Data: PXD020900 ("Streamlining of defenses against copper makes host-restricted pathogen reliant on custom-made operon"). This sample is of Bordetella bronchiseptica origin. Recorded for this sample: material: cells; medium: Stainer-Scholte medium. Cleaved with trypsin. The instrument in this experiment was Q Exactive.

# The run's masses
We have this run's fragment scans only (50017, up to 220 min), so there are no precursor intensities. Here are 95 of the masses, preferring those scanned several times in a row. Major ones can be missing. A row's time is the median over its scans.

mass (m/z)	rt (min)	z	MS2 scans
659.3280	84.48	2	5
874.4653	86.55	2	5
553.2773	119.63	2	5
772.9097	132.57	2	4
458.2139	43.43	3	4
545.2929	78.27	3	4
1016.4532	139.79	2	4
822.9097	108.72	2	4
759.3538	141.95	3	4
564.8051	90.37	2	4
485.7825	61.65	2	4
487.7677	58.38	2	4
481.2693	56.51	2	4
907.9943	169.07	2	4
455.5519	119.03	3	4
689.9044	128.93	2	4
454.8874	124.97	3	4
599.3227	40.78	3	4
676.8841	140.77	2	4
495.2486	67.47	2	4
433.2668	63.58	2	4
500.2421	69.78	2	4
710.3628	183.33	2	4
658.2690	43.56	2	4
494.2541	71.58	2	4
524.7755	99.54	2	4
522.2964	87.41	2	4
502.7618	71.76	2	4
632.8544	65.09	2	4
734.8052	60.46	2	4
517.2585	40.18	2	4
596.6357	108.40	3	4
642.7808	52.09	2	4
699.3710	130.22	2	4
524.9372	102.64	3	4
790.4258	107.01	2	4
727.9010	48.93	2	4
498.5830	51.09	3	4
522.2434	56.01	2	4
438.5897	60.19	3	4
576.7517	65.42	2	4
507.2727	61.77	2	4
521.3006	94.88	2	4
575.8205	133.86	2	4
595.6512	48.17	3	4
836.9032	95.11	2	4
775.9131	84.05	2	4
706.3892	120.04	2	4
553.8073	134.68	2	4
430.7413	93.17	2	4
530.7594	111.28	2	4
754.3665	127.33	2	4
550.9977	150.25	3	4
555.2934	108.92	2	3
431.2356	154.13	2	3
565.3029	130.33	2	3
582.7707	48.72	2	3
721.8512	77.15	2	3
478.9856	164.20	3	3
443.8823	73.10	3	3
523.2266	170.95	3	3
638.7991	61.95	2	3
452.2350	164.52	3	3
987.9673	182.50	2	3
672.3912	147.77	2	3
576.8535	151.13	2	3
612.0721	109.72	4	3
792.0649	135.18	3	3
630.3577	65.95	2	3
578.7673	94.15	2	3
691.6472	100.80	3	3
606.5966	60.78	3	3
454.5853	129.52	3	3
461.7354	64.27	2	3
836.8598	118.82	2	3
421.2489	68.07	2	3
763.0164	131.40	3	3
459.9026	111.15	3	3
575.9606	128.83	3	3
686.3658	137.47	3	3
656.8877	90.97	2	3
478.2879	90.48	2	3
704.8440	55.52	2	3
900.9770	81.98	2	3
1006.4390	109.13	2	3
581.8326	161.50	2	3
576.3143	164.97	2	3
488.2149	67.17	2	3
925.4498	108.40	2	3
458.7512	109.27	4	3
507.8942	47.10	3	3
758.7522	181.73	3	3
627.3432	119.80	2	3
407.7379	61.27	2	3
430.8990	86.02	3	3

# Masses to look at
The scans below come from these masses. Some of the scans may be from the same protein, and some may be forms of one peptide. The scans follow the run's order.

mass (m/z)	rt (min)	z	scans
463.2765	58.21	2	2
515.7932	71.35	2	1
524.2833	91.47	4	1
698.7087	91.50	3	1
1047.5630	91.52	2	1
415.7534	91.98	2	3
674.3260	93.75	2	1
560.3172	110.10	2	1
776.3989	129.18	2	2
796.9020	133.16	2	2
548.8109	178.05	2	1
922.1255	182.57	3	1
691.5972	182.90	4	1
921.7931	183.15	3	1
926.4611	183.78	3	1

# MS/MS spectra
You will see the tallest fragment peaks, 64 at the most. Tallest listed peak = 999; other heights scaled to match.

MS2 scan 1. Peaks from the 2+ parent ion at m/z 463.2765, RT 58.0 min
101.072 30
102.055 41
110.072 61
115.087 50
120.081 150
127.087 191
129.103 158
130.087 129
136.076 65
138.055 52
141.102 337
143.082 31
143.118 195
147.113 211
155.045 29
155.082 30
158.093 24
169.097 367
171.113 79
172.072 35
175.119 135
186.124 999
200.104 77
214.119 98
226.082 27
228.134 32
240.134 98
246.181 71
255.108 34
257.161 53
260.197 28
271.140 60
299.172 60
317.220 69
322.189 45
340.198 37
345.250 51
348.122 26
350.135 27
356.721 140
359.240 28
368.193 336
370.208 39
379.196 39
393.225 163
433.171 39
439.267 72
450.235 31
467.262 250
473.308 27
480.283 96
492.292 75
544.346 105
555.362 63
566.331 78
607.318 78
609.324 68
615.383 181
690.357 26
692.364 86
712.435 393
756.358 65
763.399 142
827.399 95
Plausible peptides:
#1 NVPAAQVVK, 99%
From: Oxidoreductase, zinc-binding dehydrogenase family protein (L490_1684, A0ABR4RC51)
Assigned peaks: 101.07 is imm. Q; 129.10 is y(1)-H2O; 130.09 is y(1)-NH3; 147.11 is y(1); 186.12 is a(2); 214.12 is b(2); 240.13 is PAA internal; 246.18 is y(2); 271.14 is AAQ internal; 299.17 is AQV internal; 345.25 is y(3); 356.72 is y(7)^2; 368.19 is PAAQ internal; 370.21 is AAQV internal; 467.26 is PAAQV internal; 473.31 is y(4); 544.35 is y(5); 566.33 is PAAQVV internal; 615.38 is y(6); 712.44 is y(7)
Likely co-fragmented peptide: VAM(+15.99)EYGIK [z=2] - 171.11 is b(2); 260.20 is y(2); 317.22 is y(3); 480.28 is y(4); 609.32 is y(5); 756.36 is y(6); 827.40 is y(7)

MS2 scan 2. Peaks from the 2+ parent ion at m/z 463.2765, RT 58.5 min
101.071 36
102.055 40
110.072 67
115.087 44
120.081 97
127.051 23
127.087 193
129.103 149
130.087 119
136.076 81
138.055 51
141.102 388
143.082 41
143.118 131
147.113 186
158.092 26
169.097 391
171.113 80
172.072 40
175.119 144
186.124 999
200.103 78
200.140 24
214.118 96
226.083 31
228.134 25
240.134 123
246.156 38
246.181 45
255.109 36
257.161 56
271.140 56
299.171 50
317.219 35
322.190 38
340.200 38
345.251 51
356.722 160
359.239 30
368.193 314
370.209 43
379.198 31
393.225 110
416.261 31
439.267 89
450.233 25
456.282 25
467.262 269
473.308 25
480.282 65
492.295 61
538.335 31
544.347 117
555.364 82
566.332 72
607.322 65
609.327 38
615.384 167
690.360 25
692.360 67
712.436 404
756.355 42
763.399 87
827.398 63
Same precursor as scan 1. The peaks in common include that scan's y(1), y(2), y(3), y(4), y(5), y(6), y(7) and y(7)^2.
Plausible peptides:
#1 NVPAAQVVK, 99%
From: Oxidoreductase, zinc-binding dehydrogenase family protein (L490_1684, A0ABR4RC51)
Assigned peaks: 101.07 is imm. Q; 129.10 is y(1)-H2O; 130.09 is y(1)-NH3; 147.11 is y(1); 186.12 is a(2); 214.12 is b(2); 240.13 is PAA internal; 246.18 is y(2); 271.14 is AAQ internal; 299.17 is AQV internal; 345.25 is y(3); 356.72 is y(7)^2; 368.19 is PAAQ internal; 370.21 is AAQV internal; 456.28 is y(4)-NH3; 467.26 is PAAQV internal; 473.31 is y(4); 544.35 is y(5); 566.33 is PAAQVV internal; 615.38 is y(6); 712.44 is y(7)
Likely co-fragmented peptide: VAM(+15.99)EYGIK [z=2] - 171.11 is b(2); 317.22 is y(3); 480.28 is y(4); 609.33 is y(5); 827.40 is y(7)

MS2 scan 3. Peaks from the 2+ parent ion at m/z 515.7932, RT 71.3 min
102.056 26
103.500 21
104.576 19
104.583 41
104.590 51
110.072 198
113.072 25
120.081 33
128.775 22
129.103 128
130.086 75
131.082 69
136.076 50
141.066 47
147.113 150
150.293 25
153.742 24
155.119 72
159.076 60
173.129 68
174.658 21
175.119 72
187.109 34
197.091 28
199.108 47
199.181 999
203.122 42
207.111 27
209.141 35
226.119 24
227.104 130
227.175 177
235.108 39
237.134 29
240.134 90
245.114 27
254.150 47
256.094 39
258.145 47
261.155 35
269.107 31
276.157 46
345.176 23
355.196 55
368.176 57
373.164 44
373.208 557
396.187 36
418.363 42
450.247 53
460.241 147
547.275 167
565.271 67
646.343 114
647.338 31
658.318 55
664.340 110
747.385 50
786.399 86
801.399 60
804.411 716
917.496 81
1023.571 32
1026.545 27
Plausible peptides:
#1 LIGTVSSPEK, 99%
From: Oxidoreductase, zinc-binding dehydrogenase family protein (L490_1684, A0ABR4RC51)
Assigned peaks: 102.06 is imm. E; 129.10 is y(1)-H2O; 130.09 is y(1)-NH3; 131.08 is GT-CO internal; 141.07 is GT-H2O internal; 147.11 is y(1); 159.08 is GT internal; 187.11 is VS internal; 199.11 is PE-CO internal; 199.18 is a(2); 227.10 is PE internal; 227.18 is b(2); 258.15 is y(2)-H2O; 276.16 is y(2); 345.18 is GTVS internal; 355.20 is y(3)-H2O; 373.21 is y(3); 450.25 is y(9)-H2O^2; 460.24 is y(4); 547.28 is y(5); 646.34 is y(6); 747.39 is y(7); 786.40 is y(8)-H2O; 804.41 is y(8); 917.50 is y(9)

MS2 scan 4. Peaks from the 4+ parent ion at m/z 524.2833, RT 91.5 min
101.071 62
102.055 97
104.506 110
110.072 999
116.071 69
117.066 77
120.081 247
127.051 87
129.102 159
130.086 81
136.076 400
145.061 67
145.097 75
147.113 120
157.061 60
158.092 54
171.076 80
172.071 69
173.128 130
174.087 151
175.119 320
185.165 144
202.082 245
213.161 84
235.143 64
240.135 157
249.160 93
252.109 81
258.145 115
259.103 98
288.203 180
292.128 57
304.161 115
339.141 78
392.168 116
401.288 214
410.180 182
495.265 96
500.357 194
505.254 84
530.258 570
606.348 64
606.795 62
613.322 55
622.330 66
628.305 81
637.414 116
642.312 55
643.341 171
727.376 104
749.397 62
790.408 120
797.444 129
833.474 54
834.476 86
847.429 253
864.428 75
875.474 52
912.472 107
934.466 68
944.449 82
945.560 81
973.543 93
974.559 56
Plausible peptides:
#1 GSLYVTRPSLGVHVNTHEK, 90%
From: Oxidoreductase, zinc-binding dehydrogenase family protein (L490_1684, A0ABR4RC51)
Assigned peaks: 102.06 is imm. E; 110.07 is imm. H; 117.07 is a(2); 127.05 is b(2)-H2O; 129.10 is y(1)-H2O; 130.09 is y(1)-NH3; 136.08 is imm. Y; 145.06 is b(2); 147.11 is y(1); 240.14 is b(3)-H2O; 258.15 is b(3); 628.31 is y(5); 727.38 is y(6); 864.43 is y(7)
Likely co-fragmented peptide: GGHSAIVSTAGNEDC(+57.02)HVILR [z=4] - 175.12 is y(1); 252.11 is b(3); 288.20 is y(2); 339.14 is b(4); 401.29 is y(3); 410.18 is b(5); 500.36 is y(4); 622.33 is b(7); 637.41 is y(5); 797.44 is y(6); 912.47 is y(7)

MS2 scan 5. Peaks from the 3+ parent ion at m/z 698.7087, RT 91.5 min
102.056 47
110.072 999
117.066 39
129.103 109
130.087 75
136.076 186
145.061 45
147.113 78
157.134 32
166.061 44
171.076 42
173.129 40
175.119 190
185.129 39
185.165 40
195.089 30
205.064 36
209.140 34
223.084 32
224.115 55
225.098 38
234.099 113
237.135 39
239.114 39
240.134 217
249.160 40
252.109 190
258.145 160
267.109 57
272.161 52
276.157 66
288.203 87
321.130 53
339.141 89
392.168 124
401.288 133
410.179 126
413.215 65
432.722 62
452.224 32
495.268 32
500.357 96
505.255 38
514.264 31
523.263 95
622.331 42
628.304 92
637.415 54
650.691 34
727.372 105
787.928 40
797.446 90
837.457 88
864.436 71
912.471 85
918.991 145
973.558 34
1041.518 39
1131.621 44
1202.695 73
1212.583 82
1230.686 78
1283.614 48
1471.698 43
Same neutral mass as scan 4, at another charge and at about the same time. Recurring here: scan 4's b(2), b(3), y(1), y(5), y(6) and y(7).
Plausible peptides:
#1 GSLYVTRPSLGVHVNTHEK, 99%
From: Oxidoreductase, zinc-binding dehydrogenase family protein (L490_1684, A0ABR4RC51)
Assigned peaks: 102.06 is imm. E; 110.07 is imm. H; 117.07 is a(2); 129.10 is y(1)-H2O; 130.09 is y(1)-NH3; 136.08 is imm. Y; 145.06 is b(2); 147.11 is y(1); 209.14 is VH-CO internal; 237.14 is VH internal; 239.11 is TH internal; 240.13 is b(3)-H2O; 258.15 is b(3); 267.11 is HE internal; 276.16 is y(2); 413.22 is y(3); 432.72 is y(7)^2; 452.22 is HVNT internal; 514.26 is y(4); 628.30 is y(5); 650.69 is y(17)^3; 727.37 is y(6); 787.93 is y(14)^2; 837.46 is y(15)^2; 864.44 is y(7); 918.99 is y(16)^2; 1131.62 is b(11); 1202.70 is a(12); 1230.69 is b(12)
Likely co-fragmented peptide: GGHSAIVSTAGNEDC(+57.02)HVILR [z=3] - 175.12 is y(1); 252.11 is b(3); 288.20 is y(2); 339.14 is b(4); 401.29 is y(3); 410.18 is b(5); 500.36 is y(4); 523.26 is b(6); 622.33 is b(7); 637.42 is y(5); 797.45 is y(6); 912.47 is y(7); 1041.52 is y(8); 1212.58 is y(10); 1283.61 is y(11); 1471.70 is y(13)

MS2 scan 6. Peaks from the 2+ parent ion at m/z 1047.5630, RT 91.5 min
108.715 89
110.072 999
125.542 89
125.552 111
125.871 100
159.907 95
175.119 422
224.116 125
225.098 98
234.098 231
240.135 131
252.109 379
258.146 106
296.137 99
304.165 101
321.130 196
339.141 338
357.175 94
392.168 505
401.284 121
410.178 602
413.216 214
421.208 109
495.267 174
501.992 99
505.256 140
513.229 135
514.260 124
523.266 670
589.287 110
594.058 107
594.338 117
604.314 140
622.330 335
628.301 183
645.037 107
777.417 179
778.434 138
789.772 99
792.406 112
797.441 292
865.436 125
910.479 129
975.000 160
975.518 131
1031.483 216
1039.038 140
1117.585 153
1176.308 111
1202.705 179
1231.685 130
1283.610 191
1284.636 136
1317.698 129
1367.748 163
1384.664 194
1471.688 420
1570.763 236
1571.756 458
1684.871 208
The same neutral mass as scan 5, in a different charge state and at about the same time. Shared peaks include scan 5's b(3), y(3), y(4) and y(5).
Plausible peptides:
#1 GSLYVTRPSLGVHVNTHEK, 90%
From: Oxidoreductase, zinc-binding dehydrogenase family protein (L490_1684, A0ABR4RC51)
Assigned peaks: 110.07 is imm. H; 240.14 is b(3)-H2O; 258.15 is b(3); 413.22 is y(3); 421.21 is b(4); 514.26 is y(4); 628.30 is y(5); 777.42 is b(7); 910.48 is y(16)-NH3^2; 975.52 is y(17)^2; 1039.04 is p-NH3^2; 1317.70 is y(12); 1367.75 is b(13)

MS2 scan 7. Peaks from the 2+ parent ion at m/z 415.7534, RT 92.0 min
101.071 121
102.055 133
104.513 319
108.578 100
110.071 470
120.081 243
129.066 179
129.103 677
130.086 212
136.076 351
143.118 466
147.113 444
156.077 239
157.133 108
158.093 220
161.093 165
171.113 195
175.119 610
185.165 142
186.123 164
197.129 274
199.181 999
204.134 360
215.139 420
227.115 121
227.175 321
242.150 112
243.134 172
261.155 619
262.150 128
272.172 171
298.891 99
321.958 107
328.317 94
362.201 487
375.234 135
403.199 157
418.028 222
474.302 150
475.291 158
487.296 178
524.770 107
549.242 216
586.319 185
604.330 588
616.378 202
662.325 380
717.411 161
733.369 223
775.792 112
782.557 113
Plausible peptides:
#1 LLELTGGK, 99%
From: Oxidoreductase, zinc-binding dehydrogenase family protein (L490_1684, A0ABR4RC51)
Assigned peaks: 102.06 is imm. E; 129.10 is y(1)-H2O; 130.09 is y(1)-NH3; 147.11 is y(1); 186.12 is y(2)-H2O; 199.18 is a(2); 204.13 is y(2); 227.18 is b(2); 261.16 is y(3); 362.20 is y(4); 475.29 is y(5); 586.32 is y(6)-H2O; 604.33 is y(6); 717.41 is y(7)

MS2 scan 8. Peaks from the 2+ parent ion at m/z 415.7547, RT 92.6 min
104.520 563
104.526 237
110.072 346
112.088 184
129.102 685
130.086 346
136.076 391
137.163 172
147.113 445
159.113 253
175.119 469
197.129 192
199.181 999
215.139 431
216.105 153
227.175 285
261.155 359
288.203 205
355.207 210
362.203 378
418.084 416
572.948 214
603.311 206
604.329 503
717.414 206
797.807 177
The same precursor as scan 7. Shared peaks include that scan's b(2), y(1), y(3), y(4), y(6) and y(7).
Plausible peptides:
#1 LLELTGGK, 99%
From: Oxidoreductase, zinc-binding dehydrogenase family protein (L490_1684, A0ABR4RC51)
Assigned peaks: 129.10 is y(1)-H2O; 130.09 is y(1)-NH3; 147.11 is y(1); 199.18 is a(2); 227.18 is b(2); 261.16 is y(3); 362.20 is y(4); 604.33 is y(6); 717.41 is y(7)

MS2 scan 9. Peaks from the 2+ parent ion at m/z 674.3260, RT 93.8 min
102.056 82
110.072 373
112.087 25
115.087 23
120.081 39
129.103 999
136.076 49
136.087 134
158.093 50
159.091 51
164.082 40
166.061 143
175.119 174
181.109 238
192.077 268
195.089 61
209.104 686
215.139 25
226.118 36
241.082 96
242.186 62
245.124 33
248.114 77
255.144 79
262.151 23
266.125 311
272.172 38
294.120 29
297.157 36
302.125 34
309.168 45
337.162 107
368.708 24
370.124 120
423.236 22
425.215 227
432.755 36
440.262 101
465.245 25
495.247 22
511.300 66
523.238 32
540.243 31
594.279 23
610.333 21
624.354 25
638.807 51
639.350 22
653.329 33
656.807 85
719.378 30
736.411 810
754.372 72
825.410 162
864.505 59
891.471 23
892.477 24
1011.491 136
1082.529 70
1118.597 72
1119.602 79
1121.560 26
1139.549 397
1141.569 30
Plausible peptides:
#1 AHGAWATIDYSR, 99%
From: Oxidoreductase, zinc-binding dehydrogenase family protein (L490_1684, A0ABR4RC51)
Assigned peaks: 110.07 is imm. H; 112.09 is imm. R-NH3; 136.08 is imm. Y; 158.09 is y(1)-NH3; 159.09 is imm. W; 175.12 is y(1); 181.11 is a(2); 195.09 is HG internal; 209.10 is b(2); 215.14 is TI internal; 245.12 is y(2)-NH3; 248.11 is b(3)-H2O; 262.15 is y(2); 266.13 is b(3); 309.17 is a(4); 337.16 is b(4); 425.22 is y(3); 495.25 is a(5); 523.24 is b(5); 540.24 is y(4); 594.28 is b(6); 638.81 is y(11)^2; 653.33 is y(5); 754.37 is y(6); 825.41 is y(7); 1011.49 is y(8); 1082.53 is y(9); 1139.55 is y(10)

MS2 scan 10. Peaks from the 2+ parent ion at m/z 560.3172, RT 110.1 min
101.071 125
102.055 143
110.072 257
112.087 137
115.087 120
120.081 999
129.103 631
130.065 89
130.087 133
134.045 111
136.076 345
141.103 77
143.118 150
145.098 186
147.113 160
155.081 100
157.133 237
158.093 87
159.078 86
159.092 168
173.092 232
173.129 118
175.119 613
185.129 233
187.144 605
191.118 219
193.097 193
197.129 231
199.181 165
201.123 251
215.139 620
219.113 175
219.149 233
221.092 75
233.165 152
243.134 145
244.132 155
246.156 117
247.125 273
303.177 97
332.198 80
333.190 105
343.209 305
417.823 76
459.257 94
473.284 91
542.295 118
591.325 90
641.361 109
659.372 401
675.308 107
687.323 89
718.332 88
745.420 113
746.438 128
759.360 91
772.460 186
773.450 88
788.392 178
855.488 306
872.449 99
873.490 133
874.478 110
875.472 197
Plausible peptides:
#1 KTTGATVLTLD, 90%
From: Oxidoreductase, zinc-binding dehydrogenase family protein (L490_1684, A0ABR4RC51)
Assigned peaks: 134.05 is y(1); 247.13 is y(2); 459.26 is b(5); 542.30 is b(6)-H2O; 641.36 is b(7)-H2O; 659.37 is b(7); 772.46 is b(8); 855.49 is b(9)-H2O; 873.49 is b(9)

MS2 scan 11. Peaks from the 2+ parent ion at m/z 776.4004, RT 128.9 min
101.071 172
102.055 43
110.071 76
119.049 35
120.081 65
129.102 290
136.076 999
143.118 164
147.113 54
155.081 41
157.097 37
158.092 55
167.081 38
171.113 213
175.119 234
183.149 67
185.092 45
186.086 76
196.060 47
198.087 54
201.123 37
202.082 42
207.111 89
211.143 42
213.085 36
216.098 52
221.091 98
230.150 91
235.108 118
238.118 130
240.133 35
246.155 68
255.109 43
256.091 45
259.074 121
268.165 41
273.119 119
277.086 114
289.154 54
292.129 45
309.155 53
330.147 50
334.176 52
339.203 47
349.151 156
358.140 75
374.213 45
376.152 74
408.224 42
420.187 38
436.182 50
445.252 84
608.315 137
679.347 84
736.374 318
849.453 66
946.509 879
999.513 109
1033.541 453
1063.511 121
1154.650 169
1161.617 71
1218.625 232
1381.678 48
Plausible peptides:
#1 VAYGQSPLGAYAQAR, 99%
From: Oxidoreductase, zinc-binding dehydrogenase family protein (L490_1684, A0ABR4RC51)
Assigned peaks: 101.07 is imm. Q; 136.08 is imm. Y; 143.12 is a(2); 157.10 is SP-CO internal; 158.09 is y(1)-NH3; 167.08 is SP-H2O internal; 171.11 is b(2); 175.12 is y(1); 183.15 is PL-CO internal; 185.09 is SP internal; 186.09 is GQ internal; 198.09 is QS-H2O internal; 207.11 is AY-CO internal; 211.14 is PL internal; 216.10 is QS internal; 221.09 is YG internal; 235.11 is AY internal; 246.16 is y(2); 255.11 is GQS-H2O internal; 268.17 is PLG internal; 273.12 is GQS internal; 292.13 is AYG internal; 334.18 is b(3); 339.20 is PLGA internal; 349.15 is YGQ internal; 374.21 is y(3); 420.19 is AYGQ internal; 436.18 is YGQS internal; 445.25 is y(4); 608.32 is y(5); 679.35 is y(6); 736.37 is y(7); 849.45 is y(8); 946.51 is y(9); 1033.54 is y(10); 1161.62 is y(11); 1218.63 is y(12); 1381.68 is y(13)

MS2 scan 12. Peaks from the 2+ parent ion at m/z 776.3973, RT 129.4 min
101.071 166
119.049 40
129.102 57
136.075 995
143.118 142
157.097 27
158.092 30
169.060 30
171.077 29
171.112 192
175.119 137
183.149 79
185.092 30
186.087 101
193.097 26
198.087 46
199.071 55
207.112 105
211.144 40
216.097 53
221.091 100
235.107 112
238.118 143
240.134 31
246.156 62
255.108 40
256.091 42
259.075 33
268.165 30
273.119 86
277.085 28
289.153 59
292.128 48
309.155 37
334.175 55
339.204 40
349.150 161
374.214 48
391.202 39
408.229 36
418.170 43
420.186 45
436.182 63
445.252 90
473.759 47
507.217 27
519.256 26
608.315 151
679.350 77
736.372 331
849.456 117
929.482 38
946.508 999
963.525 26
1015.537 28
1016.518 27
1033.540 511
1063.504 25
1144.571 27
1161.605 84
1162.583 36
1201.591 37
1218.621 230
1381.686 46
Same precursor as scan 11. Recurring here: that scan's y(6), y(7), y(8), y(9), y(10), y(11), y(12) and y(13).
Plausible peptides:
#1 VAYGQSPLGAYAQAR, 99%
From: Oxidoreductase, zinc-binding dehydrogenase family protein (L490_1684, A0ABR4RC51)
Assigned peaks: 101.07 is imm. Q; 136.08 is imm. Y; 143.12 is a(2); 157.10 is SP-CO internal; 158.09 is y(1)-NH3; 171.11 is b(2); 175.12 is y(1); 183.15 is PL-CO internal; 185.09 is SP internal; 186.09 is GQ internal; 193.10 is YG-CO internal; 198.09 is QS-H2O internal; 207.11 is AY-CO internal; 211.14 is PL internal; 216.10 is QS internal; 221.09 is YG internal; 235.11 is AY internal; 246.16 is y(2); 255.11 is GQS-H2O internal; 268.17 is PLG internal; 273.12 is GQS internal; 292.13 is AYG internal; 334.18 is b(3); 339.20 is PLGA internal; 349.15 is YGQ internal; 374.21 is y(3); 420.19 is AYGQ internal; 436.18 is YGQS internal; 445.25 is y(4); 473.76 is y(9)^2; 519.26 is b(5); 608.32 is y(5); 679.35 is y(6); 736.37 is y(7); 849.46 is y(8); 929.48 is y(9)-NH3; 946.51 is y(9); 1015.54 is y(10)-H2O; 1016.52 is y(10)-NH3; 1033.54 is y(10); 1144.57 is y(11)-NH3; 1161.61 is y(11); 1201.59 is y(12)-NH3; 1218.62 is y(12); 1381.69 is y(13)

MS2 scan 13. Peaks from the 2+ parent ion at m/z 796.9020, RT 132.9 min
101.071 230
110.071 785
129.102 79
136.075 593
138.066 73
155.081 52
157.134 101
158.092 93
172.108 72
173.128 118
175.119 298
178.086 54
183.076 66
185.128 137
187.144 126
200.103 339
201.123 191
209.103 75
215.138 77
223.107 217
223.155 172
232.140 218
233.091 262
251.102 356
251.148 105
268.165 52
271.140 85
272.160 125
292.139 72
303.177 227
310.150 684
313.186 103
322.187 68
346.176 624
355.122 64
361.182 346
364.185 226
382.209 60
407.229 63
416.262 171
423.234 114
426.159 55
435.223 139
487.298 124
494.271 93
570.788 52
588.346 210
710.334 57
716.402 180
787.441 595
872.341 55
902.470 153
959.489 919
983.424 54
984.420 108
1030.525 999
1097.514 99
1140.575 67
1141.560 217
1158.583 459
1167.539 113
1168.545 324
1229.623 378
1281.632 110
Plausible peptides:
#1 YSLAQAGDAQTALAGR, 99%
From: Oxidoreductase, zinc-binding dehydrogenase family protein (L490_1684, A0ABR4RC51)
Assigned peaks: 101.07 is imm. Q; 136.08 is imm. Y; 157.13 is LA-CO internal; 158.09 is y(1)-NH3; 172.11 is AQ-CO internal; 173.13 is SL-CO internal; 175.12 is y(1); 185.13 is LA internal; 200.10 is AQ internal; 201.12 is SL internal; 223.11 is a(2); 232.14 is y(2); 233.09 is b(2)-H2O; 251.10 is b(2); 271.14 is AQA internal; 272.16 is SLA internal; 303.18 is y(3); 313.19 is LAQ internal; 346.18 is b(3)-H2O; 364.19 is b(3); 407.23 is a(4); 416.26 is y(4); 435.22 is b(4); 487.30 is y(5); 570.79 is y(12)-H2O^2; 588.35 is y(6); 716.40 is y(7); 787.44 is y(8); 902.47 is y(9); 959.49 is y(10); 1030.53 is y(11); 1140.58 is y(12)-H2O; 1141.56 is y(12)-NH3; 1158.58 is y(12); 1229.62 is y(13)
Likely co-fragmented peptide: TAHIALLC(+57.02)YADGER [z=2] - 310.15 is b(3); 361.18 is y(3); 423.23 is b(4); 494.27 is b(5); 983.42 is y(8); 1167.54 is y(10)

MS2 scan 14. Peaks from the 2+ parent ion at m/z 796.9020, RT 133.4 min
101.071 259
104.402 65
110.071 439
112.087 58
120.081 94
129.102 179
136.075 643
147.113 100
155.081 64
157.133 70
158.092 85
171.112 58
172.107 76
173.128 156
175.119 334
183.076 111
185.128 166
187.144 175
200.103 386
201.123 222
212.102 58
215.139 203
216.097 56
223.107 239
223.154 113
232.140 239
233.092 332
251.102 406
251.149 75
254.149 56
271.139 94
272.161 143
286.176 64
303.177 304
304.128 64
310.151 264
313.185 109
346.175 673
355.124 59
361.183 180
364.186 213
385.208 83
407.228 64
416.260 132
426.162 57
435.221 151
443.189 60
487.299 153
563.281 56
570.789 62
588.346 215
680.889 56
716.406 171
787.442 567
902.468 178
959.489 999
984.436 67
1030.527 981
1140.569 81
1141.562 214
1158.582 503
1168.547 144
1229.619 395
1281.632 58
The same precursor as scan 13. Shared peaks include scan 13's y(6), y(7), y(8), y(9), y(10), y(11), y(12) and y(13).
Plausible peptides:
#1 YSLAQAGDAQTALAGR, 99%
From: Oxidoreductase, zinc-binding dehydrogenase family protein (L490_1684, A0ABR4RC51)
Assigned peaks: 101.07 is imm. Q; 112.09 is imm. R-NH3; 136.08 is imm. Y; 157.13 is LA-CO internal; 158.09 is y(1)-NH3; 172.11 is AQ-CO internal; 173.13 is SL-CO internal; 175.12 is y(1); 185.13 is LA internal; 200.10 is AQ internal; 201.12 is SL internal; 223.11 is a(2); 232.14 is y(2); 233.09 is b(2)-H2O; 251.10 is b(2); 254.15 is SLA-H2O internal; 271.14 is AQA internal; 272.16 is SLA internal; 286.18 is TAL internal; 303.18 is y(3); 313.19 is LAQ internal; 346.18 is b(3)-H2O; 364.19 is b(3); 407.23 is a(4); 416.26 is y(4); 435.22 is b(4); 487.30 is y(5); 563.28 is b(5); 570.79 is y(12)-H2O^2; 588.35 is y(6); 716.41 is y(7); 787.44 is y(8); 902.47 is y(9); 959.49 is y(10); 1030.53 is y(11); 1140.57 is y(12)-H2O; 1141.56 is y(12)-NH3; 1158.58 is y(12); 1229.62 is y(13)

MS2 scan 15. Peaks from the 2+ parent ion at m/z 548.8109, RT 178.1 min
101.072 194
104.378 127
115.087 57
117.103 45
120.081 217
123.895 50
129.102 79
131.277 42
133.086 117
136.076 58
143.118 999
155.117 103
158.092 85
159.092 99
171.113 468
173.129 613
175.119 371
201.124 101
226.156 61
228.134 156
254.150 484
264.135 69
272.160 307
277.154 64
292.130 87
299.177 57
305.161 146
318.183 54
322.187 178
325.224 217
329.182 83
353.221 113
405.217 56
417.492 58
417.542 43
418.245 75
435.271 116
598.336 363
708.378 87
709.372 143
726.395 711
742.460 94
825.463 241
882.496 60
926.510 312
Plausible peptides:
#1 GLTVQYLFR, 99%
From: Oxidoreductase, zinc-binding dehydrogenase family protein (L490_1684, A0ABR4RC51)
Assigned peaks: 101.07 is imm. Q; 120.08 is imm. F; 136.08 is imm. Y; 143.12 is a(2); 158.09 is y(1)-NH3; 171.11 is b(2); 173.13 is TV-CO internal; 175.12 is y(1); 201.12 is TV internal; 228.13 is VQ internal; 254.15 is b(3)-H2O; 264.14 is QY-CO internal; 272.16 is b(3); 277.15 is YL internal; 292.13 is QY internal; 305.16 is y(2)-NH3; 322.19 is y(2); 329.18 is TVQ internal; 353.22 is b(4)-H2O; 418.25 is y(3)-NH3; 435.27 is y(3); 598.34 is y(4); 709.37 is y(5)-NH3; 726.40 is y(5); 825.46 is y(6); 926.51 is y(7)

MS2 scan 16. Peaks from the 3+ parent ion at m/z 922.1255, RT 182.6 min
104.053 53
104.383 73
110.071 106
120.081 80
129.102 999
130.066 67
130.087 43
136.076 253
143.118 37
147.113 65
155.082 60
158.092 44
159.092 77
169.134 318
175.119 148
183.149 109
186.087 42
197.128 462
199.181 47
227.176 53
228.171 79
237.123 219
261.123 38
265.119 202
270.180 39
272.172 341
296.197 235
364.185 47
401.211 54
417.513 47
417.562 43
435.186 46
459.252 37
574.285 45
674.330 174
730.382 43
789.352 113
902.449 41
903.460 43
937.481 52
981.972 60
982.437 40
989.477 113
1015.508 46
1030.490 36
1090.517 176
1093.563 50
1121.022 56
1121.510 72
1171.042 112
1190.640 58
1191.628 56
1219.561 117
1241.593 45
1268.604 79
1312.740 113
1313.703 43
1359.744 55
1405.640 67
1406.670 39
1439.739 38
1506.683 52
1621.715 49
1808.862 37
Plausible peptides:
#1 KVPVVYDGVGKDTWETSLDC(+57.02)IEPR at M+1, 99%
From: Oxidoreductase, zinc-binding dehydrogenase family protein (L490_1684, A0ABR4RC51)
Assigned peaks: 136.08 is imm. Y; 158.09 is y(1)-NH3; 159.09 is imm. W; 175.12 is y(1); 228.17 is b(2); 272.17 is y(2); 296.20 is VPV internal; 401.21 is y(3); 435.19 is VYDG internal; 574.29 is PVVYD internal; 674.33 is y(5); 789.35 is y(6); 902.45 is y(7); 903.46 is y(7) isotope; 981.97 is y(17)^2; 989.48 is y(8); 1090.52 is y(9); 1121.02 is y(19)^2; 1219.56 is y(10); 1268.60 is y(22)^2; 1405.64 is y(11); 1506.68 is y(12); 1621.72 is y(13)

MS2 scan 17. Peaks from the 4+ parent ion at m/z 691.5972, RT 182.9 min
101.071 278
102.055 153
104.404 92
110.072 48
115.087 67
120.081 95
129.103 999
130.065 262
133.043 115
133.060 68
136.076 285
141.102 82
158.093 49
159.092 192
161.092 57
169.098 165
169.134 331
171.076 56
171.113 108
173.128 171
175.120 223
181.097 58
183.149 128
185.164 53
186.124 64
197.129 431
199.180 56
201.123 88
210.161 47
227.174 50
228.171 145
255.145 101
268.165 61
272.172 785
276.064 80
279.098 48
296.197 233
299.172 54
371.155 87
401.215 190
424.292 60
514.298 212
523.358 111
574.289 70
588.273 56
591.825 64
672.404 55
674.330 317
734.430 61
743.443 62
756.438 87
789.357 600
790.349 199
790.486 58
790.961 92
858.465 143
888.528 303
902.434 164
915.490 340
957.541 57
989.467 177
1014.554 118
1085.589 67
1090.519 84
Plausible peptides:
#1 KVPVVYDGVGKDTWETSLDC(+57.02)IEPR, 99%
From: Oxidoreductase, zinc-binding dehydrogenase family protein (L490_1684, A0ABR4RC51)
Assigned peaks: 102.06 is imm. E; 133.04 is imm. C(cam); 136.08 is imm. Y; 158.09 is y(1)-NH3; 159.09 is imm. W; 175.12 is y(1); 210.16 is b(2)-H2O; 228.17 is b(2); 255.15 is y(2)-NH3; 272.17 is y(2); 296.20 is VPV internal; 401.22 is y(3); 424.29 is b(4); 514.30 is y(4); 523.36 is b(5); 574.29 is PVVYD internal; 674.33 is y(5); 789.36 is y(6); 858.47 is b(8); 902.43 is y(7); 957.54 is b(9); 989.47 is y(8); 1014.55 is b(10); 1090.52 is y(9)

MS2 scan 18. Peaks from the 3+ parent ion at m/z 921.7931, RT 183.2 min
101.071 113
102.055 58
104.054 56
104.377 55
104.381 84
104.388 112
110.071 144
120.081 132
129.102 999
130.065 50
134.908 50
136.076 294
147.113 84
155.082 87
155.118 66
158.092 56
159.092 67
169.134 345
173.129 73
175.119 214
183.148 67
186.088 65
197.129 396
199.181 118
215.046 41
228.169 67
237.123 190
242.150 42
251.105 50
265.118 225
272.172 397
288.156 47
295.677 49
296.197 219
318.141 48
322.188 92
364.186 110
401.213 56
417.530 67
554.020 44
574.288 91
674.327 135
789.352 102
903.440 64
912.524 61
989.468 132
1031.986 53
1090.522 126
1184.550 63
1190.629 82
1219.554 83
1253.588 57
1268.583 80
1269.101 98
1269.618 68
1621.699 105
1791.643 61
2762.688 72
Same neutral mass as scan 17, in a different charge state and at about the same time. The peaks in common include that scan's b(2), y(1), y(2), y(3), y(5), y(6), y(8) and y(9).
Plausible peptides:
#1 KVPVVYDGVGKDTWETSLDC(+57.02)IEPR, 90%
From: Oxidoreductase, zinc-binding dehydrogenase family protein (L490_1684, A0ABR4RC51)
Assigned peaks: 102.06 is imm. E; 136.08 is imm. Y; 158.09 is y(1)-NH3; 159.09 is imm. W; 175.12 is y(1); 228.17 is b(2); 272.17 is y(2); 296.20 is VPV internal; 401.21 is y(3); 574.29 is PVVYD internal; 674.33 is y(5); 789.35 is y(6); 989.47 is y(8); 1090.52 is y(9); 1219.55 is y(10); 1268.58 is y(22)^2; 1621.70 is y(13)

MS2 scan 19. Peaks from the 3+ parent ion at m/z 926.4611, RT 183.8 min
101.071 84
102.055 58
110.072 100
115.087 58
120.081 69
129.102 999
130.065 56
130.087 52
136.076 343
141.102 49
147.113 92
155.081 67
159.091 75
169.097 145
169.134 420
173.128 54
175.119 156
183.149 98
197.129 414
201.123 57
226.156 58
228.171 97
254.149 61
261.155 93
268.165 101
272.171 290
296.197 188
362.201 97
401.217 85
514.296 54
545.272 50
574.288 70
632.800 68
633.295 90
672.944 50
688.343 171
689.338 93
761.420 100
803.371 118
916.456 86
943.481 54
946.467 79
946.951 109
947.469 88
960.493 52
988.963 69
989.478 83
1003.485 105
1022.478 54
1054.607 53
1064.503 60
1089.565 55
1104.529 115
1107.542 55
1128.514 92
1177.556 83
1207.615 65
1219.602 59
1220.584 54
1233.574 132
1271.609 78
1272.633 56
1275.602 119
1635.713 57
Compared with scan 17, the neutral mass is about 14.00 Da heavier. Shared peaks include that scan's b(2), y(1), y(2), y(3) and y(4). Moved by the same mass: that scan's y(5) to 688.34, y(6) to 803.37, y(7) to 916.46, y(8) to 1003.49, y(9) to 1104.53.
Plausible peptides:
#1 KVPVVYDGVGKDTWETSLDC(+71.04)IEPR, 90%
From: Oxidoreductase, zinc-binding dehydrogenase family protein (L490_1684, A0ABR4RC51)
Assigned peaks: 102.06 is imm. E; 136.08 is imm. Y; 159.09 is imm. W; 175.12 is y(1); 228.17 is b(2); 272.17 is y(2); 296.20 is VPV internal; 401.22 is y(3); 514.30 is y(4); 574.29 is PVVYD internal; 688.34 is y(5); 803.37 is y(6); 916.46 is y(7); 988.96 is y(17)^2; 1003.49 is y(8); 1104.53 is y(9); 1177.56 is y(20)^2; 1233.57 is y(10); 1275.60 is y(22)^2; 1635.71 is y(13)

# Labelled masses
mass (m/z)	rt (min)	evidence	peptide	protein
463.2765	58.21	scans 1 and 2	NVPAAQVVK	Oxidoreductase, zinc-binding dehydrogenase family protein (A0ABR4RC51)
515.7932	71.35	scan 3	LIGTVSSPEK	Oxidoreductase, zinc-binding dehydrogenase family protein (A0ABR4RC51)
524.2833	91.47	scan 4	GSLYVTRPSLGVHVNTHEK	Oxidoreductase, zinc-binding dehydrogenase family protein (A0ABR4RC51)
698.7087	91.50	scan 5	GSLYVTRPSLGVHVNTHEK	Oxidoreductase, zinc-binding dehydrogenase family protein (A0ABR4RC51)
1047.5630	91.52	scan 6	GSLYVTRPSLGVHVNTHEK	Oxidoreductase, zinc-binding dehydrogenase family protein (A0ABR4RC51)
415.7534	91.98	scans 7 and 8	LLELTGGK	Oxidoreductase, zinc-binding dehydrogenase family protein (A0ABR4RC51)
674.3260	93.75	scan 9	AHGAWATIDYSR	Oxidoreductase, zinc-binding dehydrogenase family protein (A0ABR4RC51)
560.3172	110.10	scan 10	KTTGATVLTLD	Oxidoreductase, zinc-binding dehydrogenase family protein (A0ABR4RC51)
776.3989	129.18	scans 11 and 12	VAYGQSPLGAYAQAR	Oxidoreductase, zinc-binding dehydrogenase family protein (A0ABR4RC51)
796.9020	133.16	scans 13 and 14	YSLAQAGDAQTALAGR	Oxidoreductase, zinc-binding dehydrogenase family protein (A0ABR4RC51)
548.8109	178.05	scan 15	GLTVQYLFR	Oxidoreductase, zinc-binding dehydrogenase family protein (A0ABR4RC51)
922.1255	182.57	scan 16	KVPVVYDGVGKDTWETSLDC(+57.02)IEPR at M+1	Oxidoreductase, zinc-binding dehydrogenase family protein (A0ABR4RC51)
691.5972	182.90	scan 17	KVPVVYDGVGKDTWETSLDC(+57.02)IEPR	Oxidoreductase, zinc-binding dehydrogenase family protein (A0ABR4RC51)
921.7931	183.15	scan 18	KVPVVYDGVGKDTWETSLDC(+57.02)IEPR	Oxidoreductase, zinc-binding dehydrogenase family protein (A0ABR4RC51)
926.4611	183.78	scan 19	KVPVVYDGVGKDTWETSLDC(+71.04)IEPR	Oxidoreductase, zinc-binding dehydrogenase family protein (A0ABR4RC51)

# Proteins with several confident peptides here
- Scans 1, 2, 3, 4, 5, 6, 7, 8, 9, 10, 11, 12, 13, 14, 15, 16, 17, 18 and 19: 10 peptides of Oxidoreductase, zinc-binding dehydrogenase family protein (L490_1684, A0ABR4RC51). These scans cover residues 88-111, 128-136, 171-180, 186-197, 204-235, 260-278 and 303-329 of its 329 residues.